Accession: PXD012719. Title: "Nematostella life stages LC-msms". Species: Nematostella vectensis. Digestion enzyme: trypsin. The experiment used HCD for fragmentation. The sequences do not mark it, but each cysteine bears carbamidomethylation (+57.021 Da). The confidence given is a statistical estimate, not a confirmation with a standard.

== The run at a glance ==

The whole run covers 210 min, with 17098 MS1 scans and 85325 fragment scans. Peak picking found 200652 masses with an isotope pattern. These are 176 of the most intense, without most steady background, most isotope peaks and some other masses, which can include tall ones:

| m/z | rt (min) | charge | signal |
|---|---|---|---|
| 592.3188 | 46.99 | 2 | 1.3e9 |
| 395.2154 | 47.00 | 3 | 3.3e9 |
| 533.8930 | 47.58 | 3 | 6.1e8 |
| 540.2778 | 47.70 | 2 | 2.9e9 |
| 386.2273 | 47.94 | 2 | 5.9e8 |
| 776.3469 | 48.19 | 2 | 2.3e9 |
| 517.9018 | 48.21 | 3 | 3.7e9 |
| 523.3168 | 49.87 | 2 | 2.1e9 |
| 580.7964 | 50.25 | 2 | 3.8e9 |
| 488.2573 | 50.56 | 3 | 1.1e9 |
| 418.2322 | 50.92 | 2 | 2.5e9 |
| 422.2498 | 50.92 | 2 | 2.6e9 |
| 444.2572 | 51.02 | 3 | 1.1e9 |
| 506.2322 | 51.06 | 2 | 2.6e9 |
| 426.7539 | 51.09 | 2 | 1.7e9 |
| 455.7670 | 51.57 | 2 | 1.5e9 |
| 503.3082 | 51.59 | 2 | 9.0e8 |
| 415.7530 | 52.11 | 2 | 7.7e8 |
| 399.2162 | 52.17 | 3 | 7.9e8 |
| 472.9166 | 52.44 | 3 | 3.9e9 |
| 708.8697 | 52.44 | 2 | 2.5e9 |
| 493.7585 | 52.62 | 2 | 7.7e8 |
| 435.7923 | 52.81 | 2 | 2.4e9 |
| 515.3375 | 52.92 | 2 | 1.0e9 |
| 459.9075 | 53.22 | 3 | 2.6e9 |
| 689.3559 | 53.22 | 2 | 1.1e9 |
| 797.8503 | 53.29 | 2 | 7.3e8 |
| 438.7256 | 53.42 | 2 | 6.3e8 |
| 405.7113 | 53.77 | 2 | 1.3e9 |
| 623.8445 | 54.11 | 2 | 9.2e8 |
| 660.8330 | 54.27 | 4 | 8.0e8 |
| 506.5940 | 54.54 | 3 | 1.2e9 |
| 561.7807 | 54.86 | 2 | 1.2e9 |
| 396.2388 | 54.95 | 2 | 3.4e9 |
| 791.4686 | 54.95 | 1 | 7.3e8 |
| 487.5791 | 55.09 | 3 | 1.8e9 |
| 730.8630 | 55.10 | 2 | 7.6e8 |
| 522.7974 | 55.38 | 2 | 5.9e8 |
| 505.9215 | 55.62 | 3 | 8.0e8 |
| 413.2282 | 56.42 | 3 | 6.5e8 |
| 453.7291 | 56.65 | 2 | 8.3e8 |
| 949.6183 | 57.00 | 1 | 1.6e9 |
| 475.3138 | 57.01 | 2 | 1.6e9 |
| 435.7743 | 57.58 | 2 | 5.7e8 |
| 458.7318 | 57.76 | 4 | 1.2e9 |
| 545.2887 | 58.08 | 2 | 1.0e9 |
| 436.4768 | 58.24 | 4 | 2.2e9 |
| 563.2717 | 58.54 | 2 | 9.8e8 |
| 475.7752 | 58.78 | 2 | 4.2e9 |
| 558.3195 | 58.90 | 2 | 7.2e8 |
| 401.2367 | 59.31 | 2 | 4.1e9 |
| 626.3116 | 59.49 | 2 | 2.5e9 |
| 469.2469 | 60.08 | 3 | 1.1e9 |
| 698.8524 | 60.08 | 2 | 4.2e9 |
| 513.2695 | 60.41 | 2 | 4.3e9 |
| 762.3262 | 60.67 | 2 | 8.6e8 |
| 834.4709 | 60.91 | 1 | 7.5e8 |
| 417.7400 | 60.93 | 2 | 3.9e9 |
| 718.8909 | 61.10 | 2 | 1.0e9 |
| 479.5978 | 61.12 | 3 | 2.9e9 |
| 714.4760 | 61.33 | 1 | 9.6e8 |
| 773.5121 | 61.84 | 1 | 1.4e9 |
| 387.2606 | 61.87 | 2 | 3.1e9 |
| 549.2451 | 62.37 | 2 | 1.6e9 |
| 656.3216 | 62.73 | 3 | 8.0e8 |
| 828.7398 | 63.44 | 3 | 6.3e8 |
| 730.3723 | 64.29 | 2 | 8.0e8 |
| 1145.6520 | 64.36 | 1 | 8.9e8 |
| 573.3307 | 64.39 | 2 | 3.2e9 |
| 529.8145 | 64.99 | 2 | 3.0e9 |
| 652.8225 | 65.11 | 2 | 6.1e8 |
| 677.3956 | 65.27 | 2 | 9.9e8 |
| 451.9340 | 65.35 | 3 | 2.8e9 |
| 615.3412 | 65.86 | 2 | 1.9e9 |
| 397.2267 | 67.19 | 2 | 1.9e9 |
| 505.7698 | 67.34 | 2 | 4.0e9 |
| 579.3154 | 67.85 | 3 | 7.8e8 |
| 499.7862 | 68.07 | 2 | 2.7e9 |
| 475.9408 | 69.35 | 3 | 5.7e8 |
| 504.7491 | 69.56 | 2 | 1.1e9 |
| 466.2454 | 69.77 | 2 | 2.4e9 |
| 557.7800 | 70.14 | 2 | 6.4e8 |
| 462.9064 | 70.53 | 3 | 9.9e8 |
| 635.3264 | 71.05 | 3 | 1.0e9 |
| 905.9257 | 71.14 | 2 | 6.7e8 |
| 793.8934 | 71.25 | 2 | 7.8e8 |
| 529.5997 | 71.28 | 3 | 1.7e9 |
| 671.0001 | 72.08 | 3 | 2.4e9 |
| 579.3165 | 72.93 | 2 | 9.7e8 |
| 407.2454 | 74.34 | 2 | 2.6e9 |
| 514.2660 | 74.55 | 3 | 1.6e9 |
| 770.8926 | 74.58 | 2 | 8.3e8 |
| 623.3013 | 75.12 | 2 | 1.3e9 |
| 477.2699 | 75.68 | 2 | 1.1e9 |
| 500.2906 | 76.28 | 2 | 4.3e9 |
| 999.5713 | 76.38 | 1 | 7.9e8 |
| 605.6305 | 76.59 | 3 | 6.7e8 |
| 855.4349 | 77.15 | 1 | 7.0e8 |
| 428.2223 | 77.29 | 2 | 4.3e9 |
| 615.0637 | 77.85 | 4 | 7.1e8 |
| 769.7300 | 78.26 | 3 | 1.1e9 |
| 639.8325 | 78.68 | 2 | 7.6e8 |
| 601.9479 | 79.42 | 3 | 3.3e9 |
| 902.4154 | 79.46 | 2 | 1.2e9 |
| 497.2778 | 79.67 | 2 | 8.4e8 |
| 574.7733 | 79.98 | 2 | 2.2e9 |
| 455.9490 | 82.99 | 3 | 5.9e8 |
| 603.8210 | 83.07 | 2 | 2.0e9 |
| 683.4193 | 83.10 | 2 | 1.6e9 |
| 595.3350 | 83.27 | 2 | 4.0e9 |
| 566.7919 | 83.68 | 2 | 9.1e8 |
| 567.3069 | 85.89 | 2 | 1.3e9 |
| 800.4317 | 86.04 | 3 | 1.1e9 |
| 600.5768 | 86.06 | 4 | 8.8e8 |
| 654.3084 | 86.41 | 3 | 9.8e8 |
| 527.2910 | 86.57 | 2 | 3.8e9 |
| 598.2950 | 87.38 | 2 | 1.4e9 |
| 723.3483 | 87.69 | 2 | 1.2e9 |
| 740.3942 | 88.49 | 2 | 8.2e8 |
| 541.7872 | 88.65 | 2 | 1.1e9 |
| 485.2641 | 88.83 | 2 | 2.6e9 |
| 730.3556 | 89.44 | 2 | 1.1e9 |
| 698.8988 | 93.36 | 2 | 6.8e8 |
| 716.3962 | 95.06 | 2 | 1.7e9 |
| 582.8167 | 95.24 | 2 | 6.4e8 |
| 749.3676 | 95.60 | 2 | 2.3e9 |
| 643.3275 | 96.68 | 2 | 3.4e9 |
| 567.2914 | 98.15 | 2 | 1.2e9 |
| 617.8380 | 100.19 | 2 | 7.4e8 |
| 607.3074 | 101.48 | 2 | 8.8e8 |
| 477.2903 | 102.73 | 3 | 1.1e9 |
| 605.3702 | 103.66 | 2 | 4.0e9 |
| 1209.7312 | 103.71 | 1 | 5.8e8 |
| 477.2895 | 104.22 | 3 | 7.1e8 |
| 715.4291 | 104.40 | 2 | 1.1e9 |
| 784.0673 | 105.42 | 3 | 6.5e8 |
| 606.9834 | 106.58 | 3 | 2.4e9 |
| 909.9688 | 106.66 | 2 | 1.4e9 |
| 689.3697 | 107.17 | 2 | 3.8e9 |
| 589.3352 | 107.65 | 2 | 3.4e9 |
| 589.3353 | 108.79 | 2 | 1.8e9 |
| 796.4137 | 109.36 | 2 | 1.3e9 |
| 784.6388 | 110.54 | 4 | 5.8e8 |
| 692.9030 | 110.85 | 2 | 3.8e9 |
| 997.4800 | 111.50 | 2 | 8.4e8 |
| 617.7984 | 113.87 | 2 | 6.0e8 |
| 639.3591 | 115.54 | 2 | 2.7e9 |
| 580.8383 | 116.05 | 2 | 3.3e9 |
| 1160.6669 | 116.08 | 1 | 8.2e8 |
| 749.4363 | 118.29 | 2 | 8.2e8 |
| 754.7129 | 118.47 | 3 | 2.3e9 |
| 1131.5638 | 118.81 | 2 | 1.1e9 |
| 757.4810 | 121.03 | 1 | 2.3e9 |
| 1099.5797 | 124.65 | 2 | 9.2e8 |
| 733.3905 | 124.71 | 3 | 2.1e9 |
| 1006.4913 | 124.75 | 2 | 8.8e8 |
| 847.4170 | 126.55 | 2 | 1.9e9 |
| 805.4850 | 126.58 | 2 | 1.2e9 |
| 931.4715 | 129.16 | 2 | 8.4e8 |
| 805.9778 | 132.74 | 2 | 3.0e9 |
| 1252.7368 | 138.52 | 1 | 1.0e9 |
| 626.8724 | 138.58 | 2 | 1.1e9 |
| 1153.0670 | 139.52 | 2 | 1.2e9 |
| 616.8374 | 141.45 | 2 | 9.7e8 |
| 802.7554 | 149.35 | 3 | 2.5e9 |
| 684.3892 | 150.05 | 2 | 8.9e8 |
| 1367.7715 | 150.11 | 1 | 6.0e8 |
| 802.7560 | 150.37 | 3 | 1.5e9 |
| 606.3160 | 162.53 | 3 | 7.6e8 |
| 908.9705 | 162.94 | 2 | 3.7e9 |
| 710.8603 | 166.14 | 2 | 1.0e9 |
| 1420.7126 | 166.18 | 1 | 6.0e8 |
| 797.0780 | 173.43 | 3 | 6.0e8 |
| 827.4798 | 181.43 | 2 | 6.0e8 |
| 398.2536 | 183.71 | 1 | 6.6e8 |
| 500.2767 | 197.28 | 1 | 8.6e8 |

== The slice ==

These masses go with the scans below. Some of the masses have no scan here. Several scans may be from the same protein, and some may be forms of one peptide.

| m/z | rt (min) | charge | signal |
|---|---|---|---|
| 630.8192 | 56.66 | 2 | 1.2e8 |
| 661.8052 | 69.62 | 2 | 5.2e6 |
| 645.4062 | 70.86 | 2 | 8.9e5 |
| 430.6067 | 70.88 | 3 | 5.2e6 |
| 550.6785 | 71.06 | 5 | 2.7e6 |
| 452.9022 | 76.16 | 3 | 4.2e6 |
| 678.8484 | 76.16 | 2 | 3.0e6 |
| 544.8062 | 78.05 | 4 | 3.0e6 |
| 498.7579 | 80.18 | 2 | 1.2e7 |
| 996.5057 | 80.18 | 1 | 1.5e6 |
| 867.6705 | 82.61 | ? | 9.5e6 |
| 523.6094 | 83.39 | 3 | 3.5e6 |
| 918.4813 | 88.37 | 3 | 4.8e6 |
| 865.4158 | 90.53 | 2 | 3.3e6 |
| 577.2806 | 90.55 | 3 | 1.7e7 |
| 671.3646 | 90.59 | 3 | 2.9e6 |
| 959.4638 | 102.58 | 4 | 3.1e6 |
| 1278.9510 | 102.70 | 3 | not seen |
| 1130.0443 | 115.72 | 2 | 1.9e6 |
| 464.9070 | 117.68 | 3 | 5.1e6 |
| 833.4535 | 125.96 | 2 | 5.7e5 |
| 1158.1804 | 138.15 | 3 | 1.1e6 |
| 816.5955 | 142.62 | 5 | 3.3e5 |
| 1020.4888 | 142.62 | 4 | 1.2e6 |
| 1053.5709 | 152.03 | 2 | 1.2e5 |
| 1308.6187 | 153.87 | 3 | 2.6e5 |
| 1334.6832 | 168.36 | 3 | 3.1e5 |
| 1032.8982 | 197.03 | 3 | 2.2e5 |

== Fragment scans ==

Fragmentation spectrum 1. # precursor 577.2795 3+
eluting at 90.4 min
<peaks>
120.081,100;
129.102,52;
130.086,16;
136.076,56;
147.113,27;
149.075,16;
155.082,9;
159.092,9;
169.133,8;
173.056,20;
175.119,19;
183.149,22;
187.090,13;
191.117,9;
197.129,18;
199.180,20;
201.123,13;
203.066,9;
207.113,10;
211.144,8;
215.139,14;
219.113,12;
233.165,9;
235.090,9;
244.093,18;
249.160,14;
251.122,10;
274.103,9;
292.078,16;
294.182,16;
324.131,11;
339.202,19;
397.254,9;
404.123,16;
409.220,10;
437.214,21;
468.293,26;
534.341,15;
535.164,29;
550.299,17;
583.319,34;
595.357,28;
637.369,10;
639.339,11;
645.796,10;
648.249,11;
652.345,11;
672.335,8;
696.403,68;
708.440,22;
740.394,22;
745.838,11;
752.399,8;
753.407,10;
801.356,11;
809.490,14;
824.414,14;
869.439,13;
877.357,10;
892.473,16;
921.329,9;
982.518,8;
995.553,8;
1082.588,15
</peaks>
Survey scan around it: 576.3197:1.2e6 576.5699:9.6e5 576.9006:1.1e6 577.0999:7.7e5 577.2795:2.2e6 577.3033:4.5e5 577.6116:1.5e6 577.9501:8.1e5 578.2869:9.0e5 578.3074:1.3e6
Best match: MCDQISDAILDAHLK - very strong, 99%
Source protein: S-adenosylmethionine synthase (NEMVEDRAFT_v1g233095, A7SEP6)
Fragment assignments: y6+ (696.403), y1-H2O+ (129.102), y5+ (583.319), b4+ (535.164), y1+ (147.113), y4+ (468.293), internal-LDAH (437.214), internal-CDQ (404.123), y1-NH3+ (130.086), b2+ (292.078), y10+ (1082.588), y7+ (809.490), internal-DAH (324.131), b5+ (648.249), y3+ (397.254), internal-SDA (274.103), y9+ (995.553)

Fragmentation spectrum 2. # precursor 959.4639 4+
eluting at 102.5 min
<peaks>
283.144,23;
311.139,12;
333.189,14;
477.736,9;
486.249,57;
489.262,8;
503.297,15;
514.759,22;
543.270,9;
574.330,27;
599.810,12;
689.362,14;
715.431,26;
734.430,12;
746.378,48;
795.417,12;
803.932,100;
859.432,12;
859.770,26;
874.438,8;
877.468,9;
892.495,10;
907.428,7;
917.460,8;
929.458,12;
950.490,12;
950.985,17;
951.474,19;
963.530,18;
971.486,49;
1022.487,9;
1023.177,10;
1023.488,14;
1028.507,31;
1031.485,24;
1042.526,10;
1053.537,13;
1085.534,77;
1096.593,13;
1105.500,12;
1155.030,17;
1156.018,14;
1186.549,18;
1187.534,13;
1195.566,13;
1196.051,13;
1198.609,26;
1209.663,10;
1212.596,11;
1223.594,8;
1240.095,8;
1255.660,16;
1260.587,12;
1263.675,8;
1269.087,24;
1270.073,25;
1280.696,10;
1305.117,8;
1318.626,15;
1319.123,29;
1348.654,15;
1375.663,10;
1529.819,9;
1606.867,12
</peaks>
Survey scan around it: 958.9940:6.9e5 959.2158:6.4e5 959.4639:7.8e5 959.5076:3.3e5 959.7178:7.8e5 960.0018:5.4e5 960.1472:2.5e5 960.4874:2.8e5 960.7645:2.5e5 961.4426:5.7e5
Best match: EVVPEKYIDNDTVYHMQPSGSFVIGGPQGDAGLTGR with an M+1 precursor - moderate, 75%; another sequence or form - very weak, 25%
Source protein: S-adenosylmethionine synthase (NEMVEDRAFT_v1g233095, A7SEP6), if the peptide is right
Fragment assignments: y12+ (1085.534), y10++ (486.249), y10+ (971.486), y8+ (746.378), y11+ (1028.507), b23++ 13C (1319.123), y6+ (574.330), y13+ (1198.609), b22++ (1269.087), b17++ (1031.485), y11++ (514.759), b21-H2O++ (1186.549), y20++ (950.985), b23++ (1318.626), y5+ (503.297), y7+ (689.362), y3+ (333.189), b21++ (1195.566), y13++ (599.810), b22-NH3++ (1260.587), y12++ (543.270), b17-H2O++ (1022.487), y10-NH3++ (477.736), y9+ (874.438)

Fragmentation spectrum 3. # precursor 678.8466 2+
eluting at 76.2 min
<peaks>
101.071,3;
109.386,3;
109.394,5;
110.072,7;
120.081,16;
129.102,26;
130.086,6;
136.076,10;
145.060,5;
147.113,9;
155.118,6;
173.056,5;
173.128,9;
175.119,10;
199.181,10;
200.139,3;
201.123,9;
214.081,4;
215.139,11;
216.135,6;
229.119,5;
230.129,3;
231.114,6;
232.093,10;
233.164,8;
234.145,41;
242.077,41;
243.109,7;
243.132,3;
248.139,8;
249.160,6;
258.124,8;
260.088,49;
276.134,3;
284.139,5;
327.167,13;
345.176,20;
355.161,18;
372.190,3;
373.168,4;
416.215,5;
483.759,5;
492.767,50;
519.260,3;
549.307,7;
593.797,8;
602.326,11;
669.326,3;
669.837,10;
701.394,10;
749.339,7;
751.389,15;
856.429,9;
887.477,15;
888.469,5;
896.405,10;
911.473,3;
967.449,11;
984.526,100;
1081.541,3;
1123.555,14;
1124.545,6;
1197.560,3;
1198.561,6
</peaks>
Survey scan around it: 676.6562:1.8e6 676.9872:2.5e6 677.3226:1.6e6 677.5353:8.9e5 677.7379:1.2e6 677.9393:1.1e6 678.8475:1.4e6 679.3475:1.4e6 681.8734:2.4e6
Best match: N[+0.9840]GSLPWVRPDSK - very strong, 99%
Source protein: S-adenosylmethionine synthase (NEMVEDRAFT_v1g233095, A7SEP6)
Fragment assignments: y8+ (984.526), y8++ (492.767), b3+ (260.088), y2+ (234.145), b3-H2O+ (242.077), y1-H2O+ (129.102), a4+ (345.176), b4-H2O+ (355.161), internal-PWVRPD (751.389), y7+ (887.477), b10+ (1123.555), y5+ (602.326), a3+ (232.093), precursor-H2O++ (669.837), y6+ (701.394), y1+ (147.113), internal-SL-CO (173.128), internal-SL (201.123), y9++ (549.307), y1-NH3+ (130.086), y2-H2O+ (216.135), y8-H2O++ (483.759), a2+ (145.060), internal-PW (284.139), b2+ (173.056), b4+ (373.168), b8+ (911.473)

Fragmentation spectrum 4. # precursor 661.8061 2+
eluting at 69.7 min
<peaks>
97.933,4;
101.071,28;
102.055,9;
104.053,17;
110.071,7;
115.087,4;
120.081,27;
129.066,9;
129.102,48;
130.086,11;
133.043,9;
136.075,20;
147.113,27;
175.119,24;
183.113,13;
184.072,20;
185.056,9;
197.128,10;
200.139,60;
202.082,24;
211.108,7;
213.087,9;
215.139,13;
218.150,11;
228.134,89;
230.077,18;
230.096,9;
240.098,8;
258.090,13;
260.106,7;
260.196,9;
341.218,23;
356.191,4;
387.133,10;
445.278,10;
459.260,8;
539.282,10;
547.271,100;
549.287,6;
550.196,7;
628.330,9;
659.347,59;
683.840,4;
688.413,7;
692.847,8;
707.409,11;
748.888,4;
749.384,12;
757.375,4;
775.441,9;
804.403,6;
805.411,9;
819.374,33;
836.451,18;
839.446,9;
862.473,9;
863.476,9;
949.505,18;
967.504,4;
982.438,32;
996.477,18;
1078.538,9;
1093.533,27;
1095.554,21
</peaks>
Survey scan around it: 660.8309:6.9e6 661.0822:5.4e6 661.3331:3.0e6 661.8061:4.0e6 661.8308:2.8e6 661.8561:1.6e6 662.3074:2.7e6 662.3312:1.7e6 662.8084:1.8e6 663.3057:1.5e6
Best match: NDPCEYVNLAK - very strong, 99%
Source protein: Sulfatase N-terminal domain-containing protein (NEMVEDRAFT_v1g157973, A7RFN2)
Fragment assignments: y9++ (547.271), y2-H2O+ (200.139), y1-H2O+ (129.102), y1+ (147.113), y9+ (1093.533), a2+ (202.082), immonium Y (136.075), b2+ (230.077), y7+ (836.451), y8+ (996.477), y6+ (707.409), y2+ (218.150), y1-NH3+ (130.086), internal-PCE (387.133), y4+ (445.278), immonium C(cam) (133.043), immonium E (102.055), internal-PCEY (550.196)

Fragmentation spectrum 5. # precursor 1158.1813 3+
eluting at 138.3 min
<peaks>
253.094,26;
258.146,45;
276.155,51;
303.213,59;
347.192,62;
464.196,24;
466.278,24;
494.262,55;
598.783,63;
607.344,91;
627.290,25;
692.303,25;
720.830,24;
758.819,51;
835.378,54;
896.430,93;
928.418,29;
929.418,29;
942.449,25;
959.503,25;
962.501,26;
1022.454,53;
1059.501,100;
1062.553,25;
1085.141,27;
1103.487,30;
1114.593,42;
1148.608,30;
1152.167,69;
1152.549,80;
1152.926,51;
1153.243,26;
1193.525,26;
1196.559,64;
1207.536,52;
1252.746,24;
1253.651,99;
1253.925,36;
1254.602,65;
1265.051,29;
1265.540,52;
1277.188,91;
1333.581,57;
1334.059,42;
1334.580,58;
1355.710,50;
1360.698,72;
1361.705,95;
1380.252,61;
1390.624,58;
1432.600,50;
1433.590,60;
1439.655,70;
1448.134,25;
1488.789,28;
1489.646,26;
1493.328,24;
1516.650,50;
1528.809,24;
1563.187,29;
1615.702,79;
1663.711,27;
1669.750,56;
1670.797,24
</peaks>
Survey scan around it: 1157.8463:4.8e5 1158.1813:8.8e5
Best match: YGWGLDLHDSEQDVWTEWGHYSSDLFAEK with an M+2 precursor - very strong, 99%
Source protein: Sulfatase N-terminal domain-containing protein (NEMVEDRAFT_v1g157973, A7RFN2)
Fragment assignments: y9+ (1059.501), y8+ (896.430), y5+ (607.344), b14+ (1615.702), y12+ (1439.655), y10+ (1196.559), y10++ (598.783), y3+ (347.192), y22++ (1333.581), y14+ (1669.750), y4+ (494.262), y14++ (835.378), y20++ (1207.536), b13++ (758.819), y2+ (276.155), b13+ (1516.650), b24++ (1432.600), y2-H2O+ (258.146), y21++ (1265.051), y15++ (928.418), internal-HD (253.094), y11++ (627.290), b8+ (942.449), b6+ (692.303), b4+ (464.196)

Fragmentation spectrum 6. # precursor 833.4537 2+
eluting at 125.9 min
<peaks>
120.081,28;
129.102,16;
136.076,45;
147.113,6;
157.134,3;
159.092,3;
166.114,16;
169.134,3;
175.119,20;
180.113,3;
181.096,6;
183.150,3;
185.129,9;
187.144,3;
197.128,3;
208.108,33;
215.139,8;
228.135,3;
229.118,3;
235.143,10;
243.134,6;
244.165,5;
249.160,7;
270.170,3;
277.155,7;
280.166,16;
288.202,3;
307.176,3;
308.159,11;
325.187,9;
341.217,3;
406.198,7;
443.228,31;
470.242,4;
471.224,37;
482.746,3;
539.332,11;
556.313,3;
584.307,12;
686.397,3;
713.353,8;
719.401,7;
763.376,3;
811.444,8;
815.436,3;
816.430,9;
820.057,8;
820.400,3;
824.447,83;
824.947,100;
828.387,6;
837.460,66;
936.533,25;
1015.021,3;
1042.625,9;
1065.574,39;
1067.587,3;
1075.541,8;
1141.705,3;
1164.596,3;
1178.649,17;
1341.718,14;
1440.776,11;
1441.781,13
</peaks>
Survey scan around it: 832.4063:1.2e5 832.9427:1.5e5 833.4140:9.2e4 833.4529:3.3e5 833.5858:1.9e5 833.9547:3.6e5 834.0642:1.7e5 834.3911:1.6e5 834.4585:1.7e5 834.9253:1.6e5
Best match: QPVYLEVPYFAALR - very strong, 99%
Source protein: ZU5 domain-containing protein (NEMVEDRAFT_v1g92223, A7RSW5)
Fragment assignments: precursor-NH3++ (824.947), precursor-H2O++ (824.447), y7+ (837.460), immonium Y (136.076), y9+ (1065.574), b4-NH3+ (471.224), b2-H2O+ (208.108), immonium F (120.081), y8+ (936.533), y1+ (175.119), y10+ (1178.649), y11+ (1341.718), y12+ 13C (1441.781), b5-NH3+ (584.307), y12+ (1440.776), b3-NH3+ (308.159), b3+ (325.187), internal-AL (185.129), b6-NH3+ (713.353), internal-LE-CO (215.139), b7-H2O+ (811.444), internal-YL-CO (249.160), internal-YL (277.155), internal-YLE (406.198), internal-LE (243.134), b4-H2O+ (470.242), y2+ (288.202), internal-PV (197.128), internal-AL-CO (157.134), internal-EV (229.118), internal-PV-CO (169.134), b3-H2O+ (307.176)

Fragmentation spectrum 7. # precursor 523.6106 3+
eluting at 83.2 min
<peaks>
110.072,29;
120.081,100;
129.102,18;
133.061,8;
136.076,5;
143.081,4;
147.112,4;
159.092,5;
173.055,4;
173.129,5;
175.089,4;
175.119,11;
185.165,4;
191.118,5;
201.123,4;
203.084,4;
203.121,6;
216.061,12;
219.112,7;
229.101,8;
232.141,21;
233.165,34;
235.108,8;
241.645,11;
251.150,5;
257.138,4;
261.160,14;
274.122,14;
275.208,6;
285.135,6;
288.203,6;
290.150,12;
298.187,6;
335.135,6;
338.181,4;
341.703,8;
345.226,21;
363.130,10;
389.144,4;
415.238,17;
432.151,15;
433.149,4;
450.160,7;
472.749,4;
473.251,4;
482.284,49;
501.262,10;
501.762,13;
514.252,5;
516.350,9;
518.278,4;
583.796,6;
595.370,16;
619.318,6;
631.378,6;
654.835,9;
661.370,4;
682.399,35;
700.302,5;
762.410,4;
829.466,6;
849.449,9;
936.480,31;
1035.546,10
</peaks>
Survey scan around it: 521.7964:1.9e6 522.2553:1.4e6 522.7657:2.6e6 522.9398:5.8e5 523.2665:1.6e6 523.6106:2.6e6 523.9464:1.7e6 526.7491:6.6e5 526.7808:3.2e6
Best match: IFAAMVSSMDGAIKK - very strong, 99%
Source protein: Sulfatase N-terminal domain-containing protein (NEMVEDRAFT_v1g157973, A7RFN2)
Fragment assignments: immonium F (120.081), a2+ (233.165), y9+ (936.480), y1-H2O+ (129.102), b2+ (261.160), internal-AAM (274.122), internal-FAA (290.150), y10+ (1035.546), y8+ (849.449), y5+ (516.350), y13++ (654.835), y2+ (275.208), y6+ (631.378), y12++ (619.318), y11++ (583.796), y10++ (518.278), y1+ (147.112), y7+ (762.410)

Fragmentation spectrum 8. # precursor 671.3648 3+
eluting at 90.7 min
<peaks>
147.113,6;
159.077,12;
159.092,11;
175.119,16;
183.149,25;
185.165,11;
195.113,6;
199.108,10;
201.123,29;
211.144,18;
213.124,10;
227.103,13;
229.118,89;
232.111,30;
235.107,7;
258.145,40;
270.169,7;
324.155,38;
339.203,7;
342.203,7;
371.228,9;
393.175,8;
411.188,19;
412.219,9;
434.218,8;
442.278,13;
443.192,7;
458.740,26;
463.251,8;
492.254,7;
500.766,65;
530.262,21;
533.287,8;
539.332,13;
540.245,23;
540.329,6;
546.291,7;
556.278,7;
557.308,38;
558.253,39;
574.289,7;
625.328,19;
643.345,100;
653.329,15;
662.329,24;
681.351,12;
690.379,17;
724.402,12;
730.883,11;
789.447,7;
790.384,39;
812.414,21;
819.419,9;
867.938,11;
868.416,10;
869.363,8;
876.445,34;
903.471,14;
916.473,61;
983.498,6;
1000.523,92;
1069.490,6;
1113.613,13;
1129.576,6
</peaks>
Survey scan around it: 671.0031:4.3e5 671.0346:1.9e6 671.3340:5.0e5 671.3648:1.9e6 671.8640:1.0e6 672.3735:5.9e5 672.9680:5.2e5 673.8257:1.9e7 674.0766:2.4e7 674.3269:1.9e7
Best match: SAVLPSVQVNVPEGAVASGTK with an M+2 precursor - very weak, 35%; SAVLPSVQ[+0.9840]VNVPEGAVASGTK with an M+1 precursor - very weak, 25%; SAVLPSVQVN[+0.9840]VPEGAVASGTK with an M+1 precursor - very weak, 25%
Either deamidation, or the instrument picked a heavier isotope.
Source protein: ZU5 domain-containing protein (NEMVEDRAFT_v1g92223, A7RSW5)
Fragment assignments (first sequence): y10+ (916.473), b3+ (258.145), y10++ (458.740), y8+ (690.379), b2+ (159.077), b4+ (371.228), y9+ (819.419), y5+ (463.251), y1+ (147.113), y12+ (1129.576)

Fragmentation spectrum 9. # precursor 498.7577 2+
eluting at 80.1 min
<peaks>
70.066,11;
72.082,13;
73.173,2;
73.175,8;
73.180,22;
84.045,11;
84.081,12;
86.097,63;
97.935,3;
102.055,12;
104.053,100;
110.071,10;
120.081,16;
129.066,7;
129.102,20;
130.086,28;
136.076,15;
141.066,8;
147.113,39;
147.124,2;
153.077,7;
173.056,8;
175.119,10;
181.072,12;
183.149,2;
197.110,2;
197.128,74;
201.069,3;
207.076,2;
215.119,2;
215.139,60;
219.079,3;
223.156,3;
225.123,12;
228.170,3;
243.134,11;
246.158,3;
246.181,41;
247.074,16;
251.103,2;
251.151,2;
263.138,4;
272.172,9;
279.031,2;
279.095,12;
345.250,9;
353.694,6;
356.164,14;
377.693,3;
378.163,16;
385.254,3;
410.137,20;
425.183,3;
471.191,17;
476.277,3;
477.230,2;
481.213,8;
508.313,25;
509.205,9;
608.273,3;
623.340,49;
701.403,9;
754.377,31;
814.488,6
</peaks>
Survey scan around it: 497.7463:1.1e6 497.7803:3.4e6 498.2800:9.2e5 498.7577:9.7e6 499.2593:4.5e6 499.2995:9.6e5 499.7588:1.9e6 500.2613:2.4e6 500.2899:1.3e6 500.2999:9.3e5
Best match: ELMDYVVK - very strong, 99%
Source protein: S-adenosylmethionine synthase (NEMVEDRAFT_v1g233095, A7SEP6)
Fragment assignments: immonium M (104.053), immonium L/I (86.097), a2+ (215.139), y5+ (623.340), y2+ (246.181), y1+ (147.113), y6+ (754.377), y1-NH3+ (130.086), y4+ (508.313), internal-MDY (410.137), y1-H2O+ (129.102), b4-H2O+ (471.191), internal-DYV (378.163), internal-MD (247.074), immonium Y (136.076), b3-H2O+ (356.164), immonium V (72.082), internal-DY (279.095), b2-H2O+ (225.123), immonium K-NH3 (84.081), a1+ (102.055), b2+ (243.134), immonium E-H2O (84.045), y3+ (345.250), internal-MDYV (509.205), internal-YV (263.138), y2-H2O+ (228.170), internal-MD-CO (219.079), y6++ (377.693), internal-DY-CO (251.103)

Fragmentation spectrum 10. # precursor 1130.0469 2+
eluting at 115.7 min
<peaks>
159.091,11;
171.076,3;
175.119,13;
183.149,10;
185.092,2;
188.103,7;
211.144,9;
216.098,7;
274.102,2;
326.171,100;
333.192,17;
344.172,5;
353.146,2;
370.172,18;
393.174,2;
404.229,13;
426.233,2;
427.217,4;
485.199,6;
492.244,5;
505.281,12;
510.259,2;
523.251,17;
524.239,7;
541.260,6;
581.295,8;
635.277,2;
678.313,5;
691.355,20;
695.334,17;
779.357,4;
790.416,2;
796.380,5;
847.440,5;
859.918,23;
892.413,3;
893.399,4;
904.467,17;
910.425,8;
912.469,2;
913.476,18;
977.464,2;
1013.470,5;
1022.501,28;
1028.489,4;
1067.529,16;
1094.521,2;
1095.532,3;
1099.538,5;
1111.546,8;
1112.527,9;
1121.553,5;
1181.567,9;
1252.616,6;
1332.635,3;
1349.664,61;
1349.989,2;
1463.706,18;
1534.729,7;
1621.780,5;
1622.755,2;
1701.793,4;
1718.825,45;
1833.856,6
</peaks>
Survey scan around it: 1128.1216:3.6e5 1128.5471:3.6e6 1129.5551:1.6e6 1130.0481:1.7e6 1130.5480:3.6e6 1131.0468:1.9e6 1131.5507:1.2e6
Best match: NTPLDPSANPANYGGVWTAWK - very strong, 99%
Source protein: Sulfatase N-terminal domain-containing protein (NEMVEDRAFT_v1g157973, A7RFN2)
Fragment assignments: internal-PLD (326.171), y12+ (1349.664), y16+ (1718.825), y19++ (1022.501), y16++ (859.918), y5+ (691.355), internal-PSAN (370.172), y13+ (1463.706), y2+ (333.192), b5-H2O+ (523.251), y8+ (904.467), y9+ (1067.529), y3+ (404.229), y4+ (505.281), immonium W (159.091), internal-PL-CO (183.149), y10+ (1181.567), internal-PL (211.144), b9+ (910.425), internal-PLDPSA (581.295), b2+ (216.098), a2+ (188.103), y14+ (1534.729), b5-NH3+ (524.239), b5+ (541.260), y17+ (1833.856), y11+ (1252.616), b8+ (796.380), y7+ (847.440), y15+ (1621.780), y16-NH3+ (1701.793), internal-TPLD (427.217), b9-NH3+ (893.399), b8-NH3+ (779.357), y12-NH3+ (1332.635), b9-H2O+ (892.413), y6+ (790.416), internal-PLDPS (510.259), b4+ (426.233), internal-PS (185.092)

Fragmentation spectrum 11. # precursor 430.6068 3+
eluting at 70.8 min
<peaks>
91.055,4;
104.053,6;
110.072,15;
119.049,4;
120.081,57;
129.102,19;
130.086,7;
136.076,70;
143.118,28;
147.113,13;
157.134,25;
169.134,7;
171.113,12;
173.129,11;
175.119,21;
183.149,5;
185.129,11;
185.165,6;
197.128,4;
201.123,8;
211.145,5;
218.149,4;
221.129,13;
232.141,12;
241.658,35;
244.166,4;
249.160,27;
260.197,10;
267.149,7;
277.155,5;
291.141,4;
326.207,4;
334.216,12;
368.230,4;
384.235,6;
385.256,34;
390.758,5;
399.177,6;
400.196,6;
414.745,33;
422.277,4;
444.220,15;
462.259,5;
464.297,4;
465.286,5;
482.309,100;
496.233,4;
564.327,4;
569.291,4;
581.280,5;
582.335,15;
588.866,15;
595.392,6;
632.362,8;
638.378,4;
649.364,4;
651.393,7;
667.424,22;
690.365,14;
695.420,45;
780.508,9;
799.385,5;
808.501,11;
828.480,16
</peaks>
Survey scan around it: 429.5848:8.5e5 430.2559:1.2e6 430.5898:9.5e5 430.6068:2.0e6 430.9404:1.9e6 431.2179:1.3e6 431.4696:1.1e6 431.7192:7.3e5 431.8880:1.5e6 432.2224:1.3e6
Best match: INRPTLLPPLR - very strong, 99%
Source protein: ZU5 domain-containing protein (NEMVEDRAFT_v1g92223, A7RSW5)
Fragment assignments: y4+ (482.309), b6+ (695.420), y4++ (241.658), y3+ (385.256), a6+ (667.424), y1+ (175.119), b5+ (582.335), y10++ (588.866), b4-H2O++ (232.141), b7+ (808.501), a7+ (780.508), y5+ (595.392), b3+ (384.235), y4-NH3+ (465.286), b5-H2O+ (564.327), y3-NH3+ (368.230), y4-H2O+ (464.297)
Further peaks fit a co-eluting peptide: GHFGPINSLAFHPDGR (4+), giving b4+ (399.177), y4+ (444.220), b5+ (496.233), y5+ (581.280), y7+ (799.385)

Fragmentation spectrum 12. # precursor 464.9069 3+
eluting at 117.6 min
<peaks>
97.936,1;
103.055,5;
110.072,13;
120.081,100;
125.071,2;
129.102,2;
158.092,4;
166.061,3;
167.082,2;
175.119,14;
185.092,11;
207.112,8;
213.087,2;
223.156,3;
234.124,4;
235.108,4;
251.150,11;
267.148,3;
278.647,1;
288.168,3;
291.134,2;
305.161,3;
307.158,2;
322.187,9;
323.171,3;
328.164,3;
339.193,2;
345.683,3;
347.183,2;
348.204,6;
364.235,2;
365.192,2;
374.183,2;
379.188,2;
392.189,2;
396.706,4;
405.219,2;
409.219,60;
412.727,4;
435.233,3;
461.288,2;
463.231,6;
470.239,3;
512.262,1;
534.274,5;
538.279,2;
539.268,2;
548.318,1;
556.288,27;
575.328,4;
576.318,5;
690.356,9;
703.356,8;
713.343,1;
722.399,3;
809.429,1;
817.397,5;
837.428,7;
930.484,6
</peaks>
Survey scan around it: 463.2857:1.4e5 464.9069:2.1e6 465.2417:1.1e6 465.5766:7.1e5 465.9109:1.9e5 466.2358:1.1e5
Best match: DPLHLNFFSFR - very strong, 99%
Source protein: ZU5 domain-containing protein (NEMVEDRAFT_v1g92223, A7RSW5)
Fragment assignments: immonium F (120.081), y3+ (409.219), y4+ (556.288), y1+ (175.119), immonium H (110.072), internal-LH (251.150), a2+ (185.092), b6+ (690.356), y2+ (322.187), y5+ (703.356), internal-FS-CO (207.112), b7+ (837.428), y7+ (930.484), internal-PLH (348.204), b4+ (463.231), b5+ (576.318), y6+ (817.397), y8++ (534.274), internal-FS (235.108), internal-PLHLN (575.328), y1-NH3+ (158.092), y2-NH3+ (305.161), internal-PLHLNF (722.399), a4+ (435.233), internal-LH-CO (223.156), b6++ (345.683), y4-H2O+ (538.279), internal-LHL (364.235), b2+ (213.087), internal-HLN (365.192), internal-PLHL (461.288), y3-NH3+ (392.189), a5+ (548.318), a7+ (809.429), y4++ (278.647), internal-HLNF (512.262)

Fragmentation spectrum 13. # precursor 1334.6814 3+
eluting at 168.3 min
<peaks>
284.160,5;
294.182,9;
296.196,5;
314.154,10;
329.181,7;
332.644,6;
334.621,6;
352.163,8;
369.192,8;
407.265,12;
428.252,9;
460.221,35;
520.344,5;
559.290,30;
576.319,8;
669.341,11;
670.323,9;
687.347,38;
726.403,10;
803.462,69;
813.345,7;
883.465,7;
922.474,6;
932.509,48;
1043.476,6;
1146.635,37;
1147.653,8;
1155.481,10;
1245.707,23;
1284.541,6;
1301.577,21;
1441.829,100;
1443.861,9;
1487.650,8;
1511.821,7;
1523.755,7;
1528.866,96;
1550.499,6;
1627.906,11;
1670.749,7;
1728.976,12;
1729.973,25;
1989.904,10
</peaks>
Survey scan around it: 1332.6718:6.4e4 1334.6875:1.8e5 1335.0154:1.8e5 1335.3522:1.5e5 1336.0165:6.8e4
Best match: MSLQVQPVDENFNNLEEWVTVSPVVTLEPADIIFK with an M+1 precursor - moderate, 80%; another sequence or form - very weak, 20%
Source protein: ZU5 domain-containing protein (NEMVEDRAFT_v1g92223, A7RSW5), if the peptide is right
Fragment assignments: y13+ (1441.829), y14+ (1528.866), y7+ (803.462), y8+ (932.509), b6+ (687.347), y10+ (1146.635), b4+ (460.221), b5+ (559.290), y16+ 13C (1729.973), y11+ (1245.707), y3+ (407.265), y16+ (1728.976), y15+ (1627.906), b6-H2O+ (669.341), b3-H2O+ (314.154), internal-SLQV (428.252), b6-NH3+ (670.323), y2+ (294.182), internal-SLQ (329.181), b8+ (883.465), y14-NH3+ (1511.821), y4+ (520.344), internal-PVV (296.196), internal-VSP (284.160)

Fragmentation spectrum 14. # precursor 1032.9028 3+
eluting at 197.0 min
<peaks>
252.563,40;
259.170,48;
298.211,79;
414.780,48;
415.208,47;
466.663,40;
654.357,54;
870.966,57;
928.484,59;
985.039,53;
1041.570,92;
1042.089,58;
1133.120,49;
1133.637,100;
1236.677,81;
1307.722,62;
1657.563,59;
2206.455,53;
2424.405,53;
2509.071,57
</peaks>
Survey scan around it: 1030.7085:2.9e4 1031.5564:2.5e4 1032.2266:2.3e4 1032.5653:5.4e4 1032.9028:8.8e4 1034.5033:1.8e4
Best match: none found

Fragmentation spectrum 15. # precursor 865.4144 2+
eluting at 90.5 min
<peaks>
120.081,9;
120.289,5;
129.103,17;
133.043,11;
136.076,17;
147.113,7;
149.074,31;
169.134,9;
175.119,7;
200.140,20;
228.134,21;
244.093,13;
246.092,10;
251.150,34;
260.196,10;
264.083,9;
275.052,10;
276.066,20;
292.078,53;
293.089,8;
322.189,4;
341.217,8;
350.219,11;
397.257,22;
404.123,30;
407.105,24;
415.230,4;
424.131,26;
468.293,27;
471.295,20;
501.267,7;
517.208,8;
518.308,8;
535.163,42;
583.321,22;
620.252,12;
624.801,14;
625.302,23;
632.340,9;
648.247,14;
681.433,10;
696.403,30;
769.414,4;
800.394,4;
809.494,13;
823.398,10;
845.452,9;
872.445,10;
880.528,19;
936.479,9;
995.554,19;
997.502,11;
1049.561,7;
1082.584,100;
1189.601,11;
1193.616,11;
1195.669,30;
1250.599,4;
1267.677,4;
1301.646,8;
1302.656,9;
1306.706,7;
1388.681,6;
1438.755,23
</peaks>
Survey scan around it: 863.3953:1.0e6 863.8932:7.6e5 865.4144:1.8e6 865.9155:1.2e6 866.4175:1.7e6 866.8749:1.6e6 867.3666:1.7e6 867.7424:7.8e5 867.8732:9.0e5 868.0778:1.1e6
The same neutral mass as scan 1, at another charge and at about the same time. Recurring here: scan 1's y1+, y3+, y4+, y5+, y6+, y7+, y9+ and y10+.
Best match: MCDQISDAILDAHLK - very strong, 99%
Source protein: S-adenosylmethionine synthase (NEMVEDRAFT_v1g233095, A7SEP6)
Fragment assignments: y10+ (1082.584), b2+ (292.078), b4+ (535.163), internal-HL (251.150), y11+ (1195.669), y6+ (696.403), internal-CDQ (404.123), y4+ (468.293), b3+ (407.105), y13+ (1438.755), y3+ (397.257), y5+ (583.321), internal-CD (276.066), y9+ (995.554), y8+ (880.528), y1-H2O+ (129.103), b5+ (648.247), y7+ (809.494), internal-DQ (244.093), a5+ (620.252), immonium C(cam) (133.043), y2+ (260.196), a2+ (264.083), internal-CDQI (517.208), y12-NH3+ (1306.706), y1+ (147.113), internal-AHL (322.189)
Further peaks fit a co-eluting peptide: NILSPFANPDQVNATK (2+), giving b2+ (228.134), b3+ (341.217), y8+ (872.445), y12+ (1301.646), y13+ (1388.681)

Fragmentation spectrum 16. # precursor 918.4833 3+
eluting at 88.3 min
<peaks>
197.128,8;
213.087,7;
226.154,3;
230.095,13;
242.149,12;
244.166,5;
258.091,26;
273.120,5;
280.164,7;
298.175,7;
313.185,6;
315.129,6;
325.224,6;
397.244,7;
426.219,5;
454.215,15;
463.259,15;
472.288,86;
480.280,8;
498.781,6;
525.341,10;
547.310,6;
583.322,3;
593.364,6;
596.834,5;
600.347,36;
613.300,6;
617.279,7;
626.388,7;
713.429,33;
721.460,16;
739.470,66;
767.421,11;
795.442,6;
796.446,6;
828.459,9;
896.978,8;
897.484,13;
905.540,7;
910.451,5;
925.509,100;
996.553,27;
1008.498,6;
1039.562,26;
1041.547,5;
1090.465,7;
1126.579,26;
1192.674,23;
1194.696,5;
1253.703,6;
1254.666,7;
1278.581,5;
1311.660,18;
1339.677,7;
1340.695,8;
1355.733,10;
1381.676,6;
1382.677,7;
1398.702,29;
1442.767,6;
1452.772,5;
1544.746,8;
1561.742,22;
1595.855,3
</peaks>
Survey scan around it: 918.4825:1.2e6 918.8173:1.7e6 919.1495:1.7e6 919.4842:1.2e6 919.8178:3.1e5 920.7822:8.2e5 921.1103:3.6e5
Best match: KPVTVTIPCPVYSGQSNPDIQPSLR - very strong, 99%
Source protein: ZU5 domain-containing protein (NEMVEDRAFT_v1g92223, A7RSW5)
Fragment assignments: y8+ (925.509), y4+ (472.288), b7+ (739.470), y5+ (600.347), y6+ (713.429), y13+ (1398.702), b9+ (996.553), y10+ (1126.579), y9+ (1039.562), internal-PC (258.091), b11+ (1192.674), y14+ (1561.742), y12+ (1311.660), b7-H2O+ (721.460), y8++ (463.259), internal-PC-CO (230.095), internal-IQ (242.149), b12+ (1355.733), b5+ (525.341), y7+ (828.459), y14-NH3+ (1544.746), internal-PV (197.128), b6+ (626.388), internal-PCPVY (617.279), internal-PVT (298.175), y13-NH3+ 13C (1382.677), internal-PVT-H2O (280.164), internal-PVTV (397.244), internal-PD (213.087), y13-NH3+ (1381.676), b3+ (325.224), b10++ (547.310), b9++ (498.781), b13+ (1442.767), internal-SGQ (273.120), b11++ (596.834), y5-NH3+ (583.322), b2+ (226.154)

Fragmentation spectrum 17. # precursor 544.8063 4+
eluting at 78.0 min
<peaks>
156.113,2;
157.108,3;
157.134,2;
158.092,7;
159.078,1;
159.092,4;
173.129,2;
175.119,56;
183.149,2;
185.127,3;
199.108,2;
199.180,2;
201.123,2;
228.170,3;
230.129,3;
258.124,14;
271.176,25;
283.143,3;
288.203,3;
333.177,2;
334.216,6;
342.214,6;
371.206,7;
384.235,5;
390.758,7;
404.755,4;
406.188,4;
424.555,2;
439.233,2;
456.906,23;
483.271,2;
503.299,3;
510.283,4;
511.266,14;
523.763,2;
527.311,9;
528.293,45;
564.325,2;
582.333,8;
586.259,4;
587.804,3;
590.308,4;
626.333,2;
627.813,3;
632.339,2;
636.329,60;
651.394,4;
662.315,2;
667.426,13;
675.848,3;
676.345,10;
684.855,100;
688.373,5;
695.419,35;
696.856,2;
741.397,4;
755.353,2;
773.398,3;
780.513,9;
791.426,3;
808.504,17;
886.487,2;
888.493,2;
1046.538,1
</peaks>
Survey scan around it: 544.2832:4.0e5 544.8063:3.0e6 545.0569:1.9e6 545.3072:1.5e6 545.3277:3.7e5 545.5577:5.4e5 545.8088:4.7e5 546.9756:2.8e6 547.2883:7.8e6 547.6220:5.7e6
Relative to scan 11, the neutral mass is about 886.40 Da heavier. Shared peaks include that scan's b3+, b5+, b6+, b7+ and y1+. Shifted by that mass, divided by the ion's charge: scan 11's y4++ to 684.855 (y12++ here).
Best match: INRPTLLPPLREGEALACR - very strong, 99%
Source protein: ZU5 domain-containing protein (NEMVEDRAFT_v1g92223, A7RSW5)
Fragment assignments: y12++ (684.855), y11++ (636.329), y1+ (175.119), b6+ (695.419), y12+++ (456.906), b7+ (808.504), a6+ (667.426), y12-NH3++ (676.345), a7+ (780.513), b5+ (582.333), y1-NH3+ (158.092), y18+++ (688.373), b3+ (384.235), y13++ (741.397), b7++ (404.755), y5+ (590.308), y3+ (406.188), internal-AL (185.127), y11-NH3++ (627.813), y10++ (587.804), y12-H2O++ (675.848), y1-H2O+ (157.108), b5-H2O+ (564.325), y11+++ (424.555), internal-AL-CO (157.134), internal-PT (199.108)

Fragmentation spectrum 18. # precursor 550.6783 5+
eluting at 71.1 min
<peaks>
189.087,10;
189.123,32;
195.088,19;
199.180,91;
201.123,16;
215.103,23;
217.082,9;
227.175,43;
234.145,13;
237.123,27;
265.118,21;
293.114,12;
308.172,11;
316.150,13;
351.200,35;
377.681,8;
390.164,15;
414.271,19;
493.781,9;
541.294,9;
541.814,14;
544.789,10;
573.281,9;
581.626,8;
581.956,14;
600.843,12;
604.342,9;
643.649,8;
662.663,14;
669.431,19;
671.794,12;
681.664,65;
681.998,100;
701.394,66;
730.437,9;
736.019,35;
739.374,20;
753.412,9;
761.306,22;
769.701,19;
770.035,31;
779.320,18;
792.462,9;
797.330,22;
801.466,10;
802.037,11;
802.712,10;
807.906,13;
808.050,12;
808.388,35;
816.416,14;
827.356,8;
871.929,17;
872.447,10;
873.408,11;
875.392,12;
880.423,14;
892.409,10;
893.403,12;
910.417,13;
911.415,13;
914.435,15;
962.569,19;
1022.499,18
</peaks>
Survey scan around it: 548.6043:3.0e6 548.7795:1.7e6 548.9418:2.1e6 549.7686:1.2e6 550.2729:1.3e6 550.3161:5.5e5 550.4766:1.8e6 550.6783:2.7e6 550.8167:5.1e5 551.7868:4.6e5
Best match: IIVDTYGGWGAHGGGAFSGKDPSKVDR with an M+2 precursor - very strong, 99%
Source protein: S-adenosylmethionine synthase (NEMVEDRAFT_v1g233095, A7SEP6)
Fragment assignments: y21+++ 13C (681.998), a2+ (199.180), y6+ (701.394), y21+++ (681.664), b2+ (227.175), y6++ (351.200), y24+++ 13C (808.388), y22+++ (736.019), y23+++ 13C (770.035), y15++ (739.374), y23+++ (769.701), y18++ (871.929), y18+++ 13C (581.956), y7+ (816.416), y20+++ (662.663), y16++ (807.906), internal-VDT (316.150), y24+++ (808.050), y10++ (544.789), y5+ (604.342), y19+++ (643.649), y18+++ (581.626)

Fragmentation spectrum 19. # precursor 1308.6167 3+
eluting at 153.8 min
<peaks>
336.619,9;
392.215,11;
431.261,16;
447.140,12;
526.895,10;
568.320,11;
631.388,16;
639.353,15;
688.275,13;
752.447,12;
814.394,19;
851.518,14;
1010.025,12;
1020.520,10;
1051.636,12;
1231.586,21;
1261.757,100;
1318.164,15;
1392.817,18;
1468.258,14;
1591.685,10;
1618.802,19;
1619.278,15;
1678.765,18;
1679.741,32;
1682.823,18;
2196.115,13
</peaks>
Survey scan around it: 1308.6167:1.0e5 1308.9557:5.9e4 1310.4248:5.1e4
Best match: SDEDLGAGDQGLMFGYATDETDELMPLTVVLAHGLNK with an M+1 precursor - moderate, 65%; SDEDLGAGDQ[+0.9840]GLMFGYATDETDELMPLTVVLAHGLNK - very weak, 25%
Either deamidation, or the instrument picked a heavier isotope.
Source protein: S-adenosylmethionine synthase (NEMVEDRAFT_v1g233095, A7SEP6)
Fragment assignments (first sequence): y12+ (1261.757), y13+ (1392.817), y4+ (431.261), y12++ (631.388), y6+ (639.353), y8+ (851.518), y27++ (1468.258), b7+ (688.275), y20+ (2196.115), y7+ (752.447), b4+ (447.140), y10+ (1051.636), y5+ (568.320)

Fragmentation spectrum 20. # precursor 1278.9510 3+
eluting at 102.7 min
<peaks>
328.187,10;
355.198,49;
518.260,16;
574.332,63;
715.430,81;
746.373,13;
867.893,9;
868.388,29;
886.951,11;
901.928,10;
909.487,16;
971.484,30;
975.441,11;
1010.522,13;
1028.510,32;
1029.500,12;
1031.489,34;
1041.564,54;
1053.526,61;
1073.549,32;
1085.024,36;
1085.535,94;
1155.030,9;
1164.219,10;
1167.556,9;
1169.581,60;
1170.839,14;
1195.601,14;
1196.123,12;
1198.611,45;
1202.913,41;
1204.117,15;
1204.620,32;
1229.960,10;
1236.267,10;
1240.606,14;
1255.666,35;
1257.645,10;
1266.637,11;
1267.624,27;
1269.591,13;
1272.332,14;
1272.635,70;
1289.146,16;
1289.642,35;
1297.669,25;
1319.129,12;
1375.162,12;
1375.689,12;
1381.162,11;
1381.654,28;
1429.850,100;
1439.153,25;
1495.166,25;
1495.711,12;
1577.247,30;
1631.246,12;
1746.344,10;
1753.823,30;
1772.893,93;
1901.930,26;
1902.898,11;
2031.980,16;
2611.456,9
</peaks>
Best match: EVVPEKYIDNDTVYHMQPSGSFVIGGPQGDAGLTGR with an M+1 precursor - moderate, 75%; EVVPEKYIDN[+0.9840]DTVYHMQPSGSFVIGGPQGDAGLTGR - very weak, 10%; another sequence or form - very weak, 15%
Either deamidation, or the instrument picked a heavier isotope.
Source protein: S-adenosylmethionine synthase (NEMVEDRAFT_v1g233095, A7SEP6)
Fragment assignments (first sequence): y12+ (1085.535), y19+ (1772.893), precursor-H2O+++ (1272.635), y6+ (574.332), b10-H2O+ (1169.581), internal-PEK (355.198), y13+ (1198.611), y22++ (1085.024), b17++ (1031.489), y11+ (1028.510), b9+ (1073.549), y10+ (971.484), y33++ (1753.823), y27++ 13C (1381.654), y14+ (1297.669), y21+ (2031.980), internal-PEKY (518.260), y8+ (746.373), b24++ (1375.162), y19++ (886.951), y27++ (1381.162), y25++ (1266.637), b3+ (328.187), b15++ (901.928)

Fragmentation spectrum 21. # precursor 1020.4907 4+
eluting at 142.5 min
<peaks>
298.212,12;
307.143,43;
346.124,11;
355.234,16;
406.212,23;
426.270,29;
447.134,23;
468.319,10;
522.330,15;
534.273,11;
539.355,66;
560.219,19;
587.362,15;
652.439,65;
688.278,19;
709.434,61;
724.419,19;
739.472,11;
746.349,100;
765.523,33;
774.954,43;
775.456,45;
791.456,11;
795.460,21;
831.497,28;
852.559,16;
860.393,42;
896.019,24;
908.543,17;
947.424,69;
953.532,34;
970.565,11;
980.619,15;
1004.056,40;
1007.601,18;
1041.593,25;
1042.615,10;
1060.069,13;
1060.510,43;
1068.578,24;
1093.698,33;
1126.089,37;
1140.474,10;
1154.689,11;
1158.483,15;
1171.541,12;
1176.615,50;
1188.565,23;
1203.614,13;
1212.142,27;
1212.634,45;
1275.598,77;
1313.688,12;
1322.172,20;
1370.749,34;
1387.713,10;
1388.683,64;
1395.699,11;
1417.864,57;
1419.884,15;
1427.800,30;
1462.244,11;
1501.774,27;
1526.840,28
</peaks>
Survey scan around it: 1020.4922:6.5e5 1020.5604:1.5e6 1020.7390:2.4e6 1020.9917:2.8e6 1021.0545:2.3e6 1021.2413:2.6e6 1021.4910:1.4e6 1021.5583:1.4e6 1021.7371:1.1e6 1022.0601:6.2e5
Best match: SDEDLGAGDQGLMFGYATDETDELMPLTVVLAHGLNKR - very strong, 99%
Source protein: S-adenosylmethionine synthase (NEMVEDRAFT_v1g233095, A7SEP6)
Fragment assignments: y13++ (709.434), y13+ (1417.864), y21++ (1176.615), y22++ 13C (1212.634), y14++ 13C (775.456), y14++ (774.954), y18++ (1004.056), y20++ (1126.089), y17++ (953.532), y15++ (831.497), y22++ (1212.142), y19++ (1068.578), y16++ (896.019), b4+ (447.134), y7+ (795.460), y24++ (1322.172), y6+ (724.419), b7+ (688.278), b5+ (560.219), y9+ (1007.601), y8+ (908.543), y5+ (587.362), b12+ (1158.483), y22-NH3++ (1203.614), y19-NH3++ (1060.069), y25++ (1395.699), internal-TDE (346.124), b12-H2O+ (1140.474)
Further peaks fit a co-eluting peptide: AIIQLILSQLSNPDQVCK (2+), giving b3+ (298.212), y2+ (307.143), y3+ (406.212), b4+ (426.270), y4+ (534.273), b5+ (539.355), b6+ (652.439), y6+ (746.349), b7+ (765.523), b8+ (852.559), y7+ (860.393), y8+ (947.424), b9+ (980.619), y9+ (1060.510), b10+ (1093.698), y10+ (1188.565), y11+ (1275.598), y12+ (1388.683), y13+ (1501.774)

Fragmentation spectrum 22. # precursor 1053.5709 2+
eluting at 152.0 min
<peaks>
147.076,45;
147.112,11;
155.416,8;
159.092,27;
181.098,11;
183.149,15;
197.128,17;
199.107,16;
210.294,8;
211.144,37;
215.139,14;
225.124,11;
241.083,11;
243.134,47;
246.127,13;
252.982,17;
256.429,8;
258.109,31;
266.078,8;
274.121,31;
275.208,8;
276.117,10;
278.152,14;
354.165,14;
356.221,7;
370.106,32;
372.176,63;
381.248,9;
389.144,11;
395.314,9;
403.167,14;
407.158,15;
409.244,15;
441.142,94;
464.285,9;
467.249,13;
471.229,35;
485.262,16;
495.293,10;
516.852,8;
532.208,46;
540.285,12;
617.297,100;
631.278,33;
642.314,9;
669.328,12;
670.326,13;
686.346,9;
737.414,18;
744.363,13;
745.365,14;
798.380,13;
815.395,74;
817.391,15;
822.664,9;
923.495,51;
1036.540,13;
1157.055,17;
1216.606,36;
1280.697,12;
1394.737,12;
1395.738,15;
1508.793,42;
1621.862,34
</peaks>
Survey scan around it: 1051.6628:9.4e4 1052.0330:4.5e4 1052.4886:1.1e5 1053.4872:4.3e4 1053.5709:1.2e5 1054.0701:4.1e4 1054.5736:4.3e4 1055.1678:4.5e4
Best match: ELEILNNMLIWLEGYKK - very strong, 99%
Source protein: Sulfatase N-terminal domain-containing protein (NEMVEDRAFT_v1g157973, A7RFN2)
Fragment assignments: b3+ (372.176), y7+ (923.495), b2+ (243.134), y12+ (1508.793), y13+ (1621.862), immonium W (159.092), y6+ (737.414), b4+ (485.262), y11+ 13C (1395.738), b3-H2O+ (354.165), a2+ (215.139), b4-H2O+ (467.249), y11+ (1394.737), y10+ (1280.697), y1+ (147.112), b2-H2O+ (225.124), y4+ (495.293), y2+ (275.208)

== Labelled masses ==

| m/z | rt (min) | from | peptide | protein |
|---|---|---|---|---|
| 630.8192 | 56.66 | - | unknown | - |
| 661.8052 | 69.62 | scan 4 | NDPCEYVNLAK | Sulfatase N-terminal domain-containing protein (A7RFN2) |
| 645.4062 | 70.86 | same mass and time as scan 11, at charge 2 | INRPTLLPPLR | ZU5 domain-containing protein (A7RSW5) |
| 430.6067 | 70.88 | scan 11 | INRPTLLPPLR | ZU5 domain-containing protein (A7RSW5) |
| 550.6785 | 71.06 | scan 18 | IIVDTYGGWGAHGGGAFSGKDPSKVDR with an M+2 precursor | S-adenosylmethionine synthase (A7SEP6) |
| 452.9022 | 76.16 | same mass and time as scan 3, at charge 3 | N[+0.9840]GSLPWVRPDSK | S-adenosylmethionine synthase (A7SEP6) |
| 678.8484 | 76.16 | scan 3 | N[+0.9840]GSLPWVRPDSK | S-adenosylmethionine synthase (A7SEP6) |
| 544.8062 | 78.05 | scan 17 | INRPTLLPPLREGEALACR | ZU5 domain-containing protein (A7RSW5) |
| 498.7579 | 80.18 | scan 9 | ELMDYVVK | S-adenosylmethionine synthase (A7SEP6) |
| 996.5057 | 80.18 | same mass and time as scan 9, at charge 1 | ELMDYVVK | S-adenosylmethionine synthase (A7SEP6) |
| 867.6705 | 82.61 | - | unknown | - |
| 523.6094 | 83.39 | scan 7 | IFAAMVSSMDGAIKK | Sulfatase N-terminal domain-containing protein (A7RFN2) |
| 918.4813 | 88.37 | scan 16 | KPVTVTIPCPVYSGQSNPDIQPSLR | ZU5 domain-containing protein (A7RSW5) |
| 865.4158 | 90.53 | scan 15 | MCDQISDAILDAHLK | S-adenosylmethionine synthase (A7SEP6) |
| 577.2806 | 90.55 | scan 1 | MCDQISDAILDAHLK | S-adenosylmethionine synthase (A7SEP6) |
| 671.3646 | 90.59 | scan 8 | SAVLPSVQVNVPEGAVASGTK with an M+2 precursor (uncertain) | ZU5 domain-containing protein (A7RSW5) |
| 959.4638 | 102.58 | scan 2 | EVVPEKYIDNDTVYHMQPSGSFVIGGPQGDAGLTGR with an M+1 precursor (uncertain) | S-adenosylmethionine synthase (A7SEP6), if the peptide is right |
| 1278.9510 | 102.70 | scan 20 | EVVPEKYIDNDTVYHMQPSGSFVIGGPQGDAGLTGR with an M+1 precursor (uncertain) | S-adenosylmethionine synthase (A7SEP6) |
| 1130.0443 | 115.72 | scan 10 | NTPLDPSANPANYGGVWTAWK | Sulfatase N-terminal domain-containing protein (A7RFN2) |
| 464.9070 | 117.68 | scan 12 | DPLHLNFFSFR | ZU5 domain-containing protein (A7RSW5) |
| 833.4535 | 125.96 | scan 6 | QPVYLEVPYFAALR | ZU5 domain-containing protein (A7RSW5) |
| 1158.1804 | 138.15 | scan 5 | YGWGLDLHDSEQDVWTEWGHYSSDLFAEK with an M+2 precursor | Sulfatase N-terminal domain-containing protein (A7RFN2) |
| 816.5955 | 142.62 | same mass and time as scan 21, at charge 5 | SDEDLGAGDQGLMFGYATDETDELMPLTVVLAHGLNKR | S-adenosylmethionine synthase (A7SEP6) |
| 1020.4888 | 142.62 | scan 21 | SDEDLGAGDQGLMFGYATDETDELMPLTVVLAHGLNKR | S-adenosylmethionine synthase (A7SEP6) |
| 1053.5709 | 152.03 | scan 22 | ELEILNNMLIWLEGYKK | Sulfatase N-terminal domain-containing protein (A7RFN2) |
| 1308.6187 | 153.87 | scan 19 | SDEDLGAGDQGLMFGYATDETDELMPLTVVLAHGLNK with an M+1 precursor (uncertain) | S-adenosylmethionine synthase (A7SEP6) |
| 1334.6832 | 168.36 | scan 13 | MSLQVQPVDENFNNLEEWVTVSPVVTLEPADIIFK with an M+1 precursor (uncertain) | ZU5 domain-containing protein (A7RSW5), if the peptide is right |
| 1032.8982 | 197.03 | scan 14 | unknown | - |

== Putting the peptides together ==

- Scans 1, 3, 9, 15, 18, 19, 20 and 21: 7 peptides of S-adenosylmethionine synthase (NEMVEDRAFT_v1g233095, A7SEP6). These scans cover residues 26-40, 119-156, 163-174, 214-257 and 259-285 of its 406 residues. Scan 2 may belong here too.
- Scans 4, 5, 7, 10 and 22: 5 peptides of Sulfatase N-terminal domain-containing protein (NEMVEDRAFT_v1g157973, A7RFN2). These scans cover residues 164-192, 244-258, 451-461, 463-479 and 486-506 of its 512 residues.
- Scans 6, 8, 11, 12, 16 and 17: 6 peptides of ZU5 domain-containing protein (NEMVEDRAFT_v1g92223, A7RSW5). These scans cover residues 59-77, 90-103, 194-214, 250-274 and 418-428 of its 437 residues. Scan 13 may belong here too.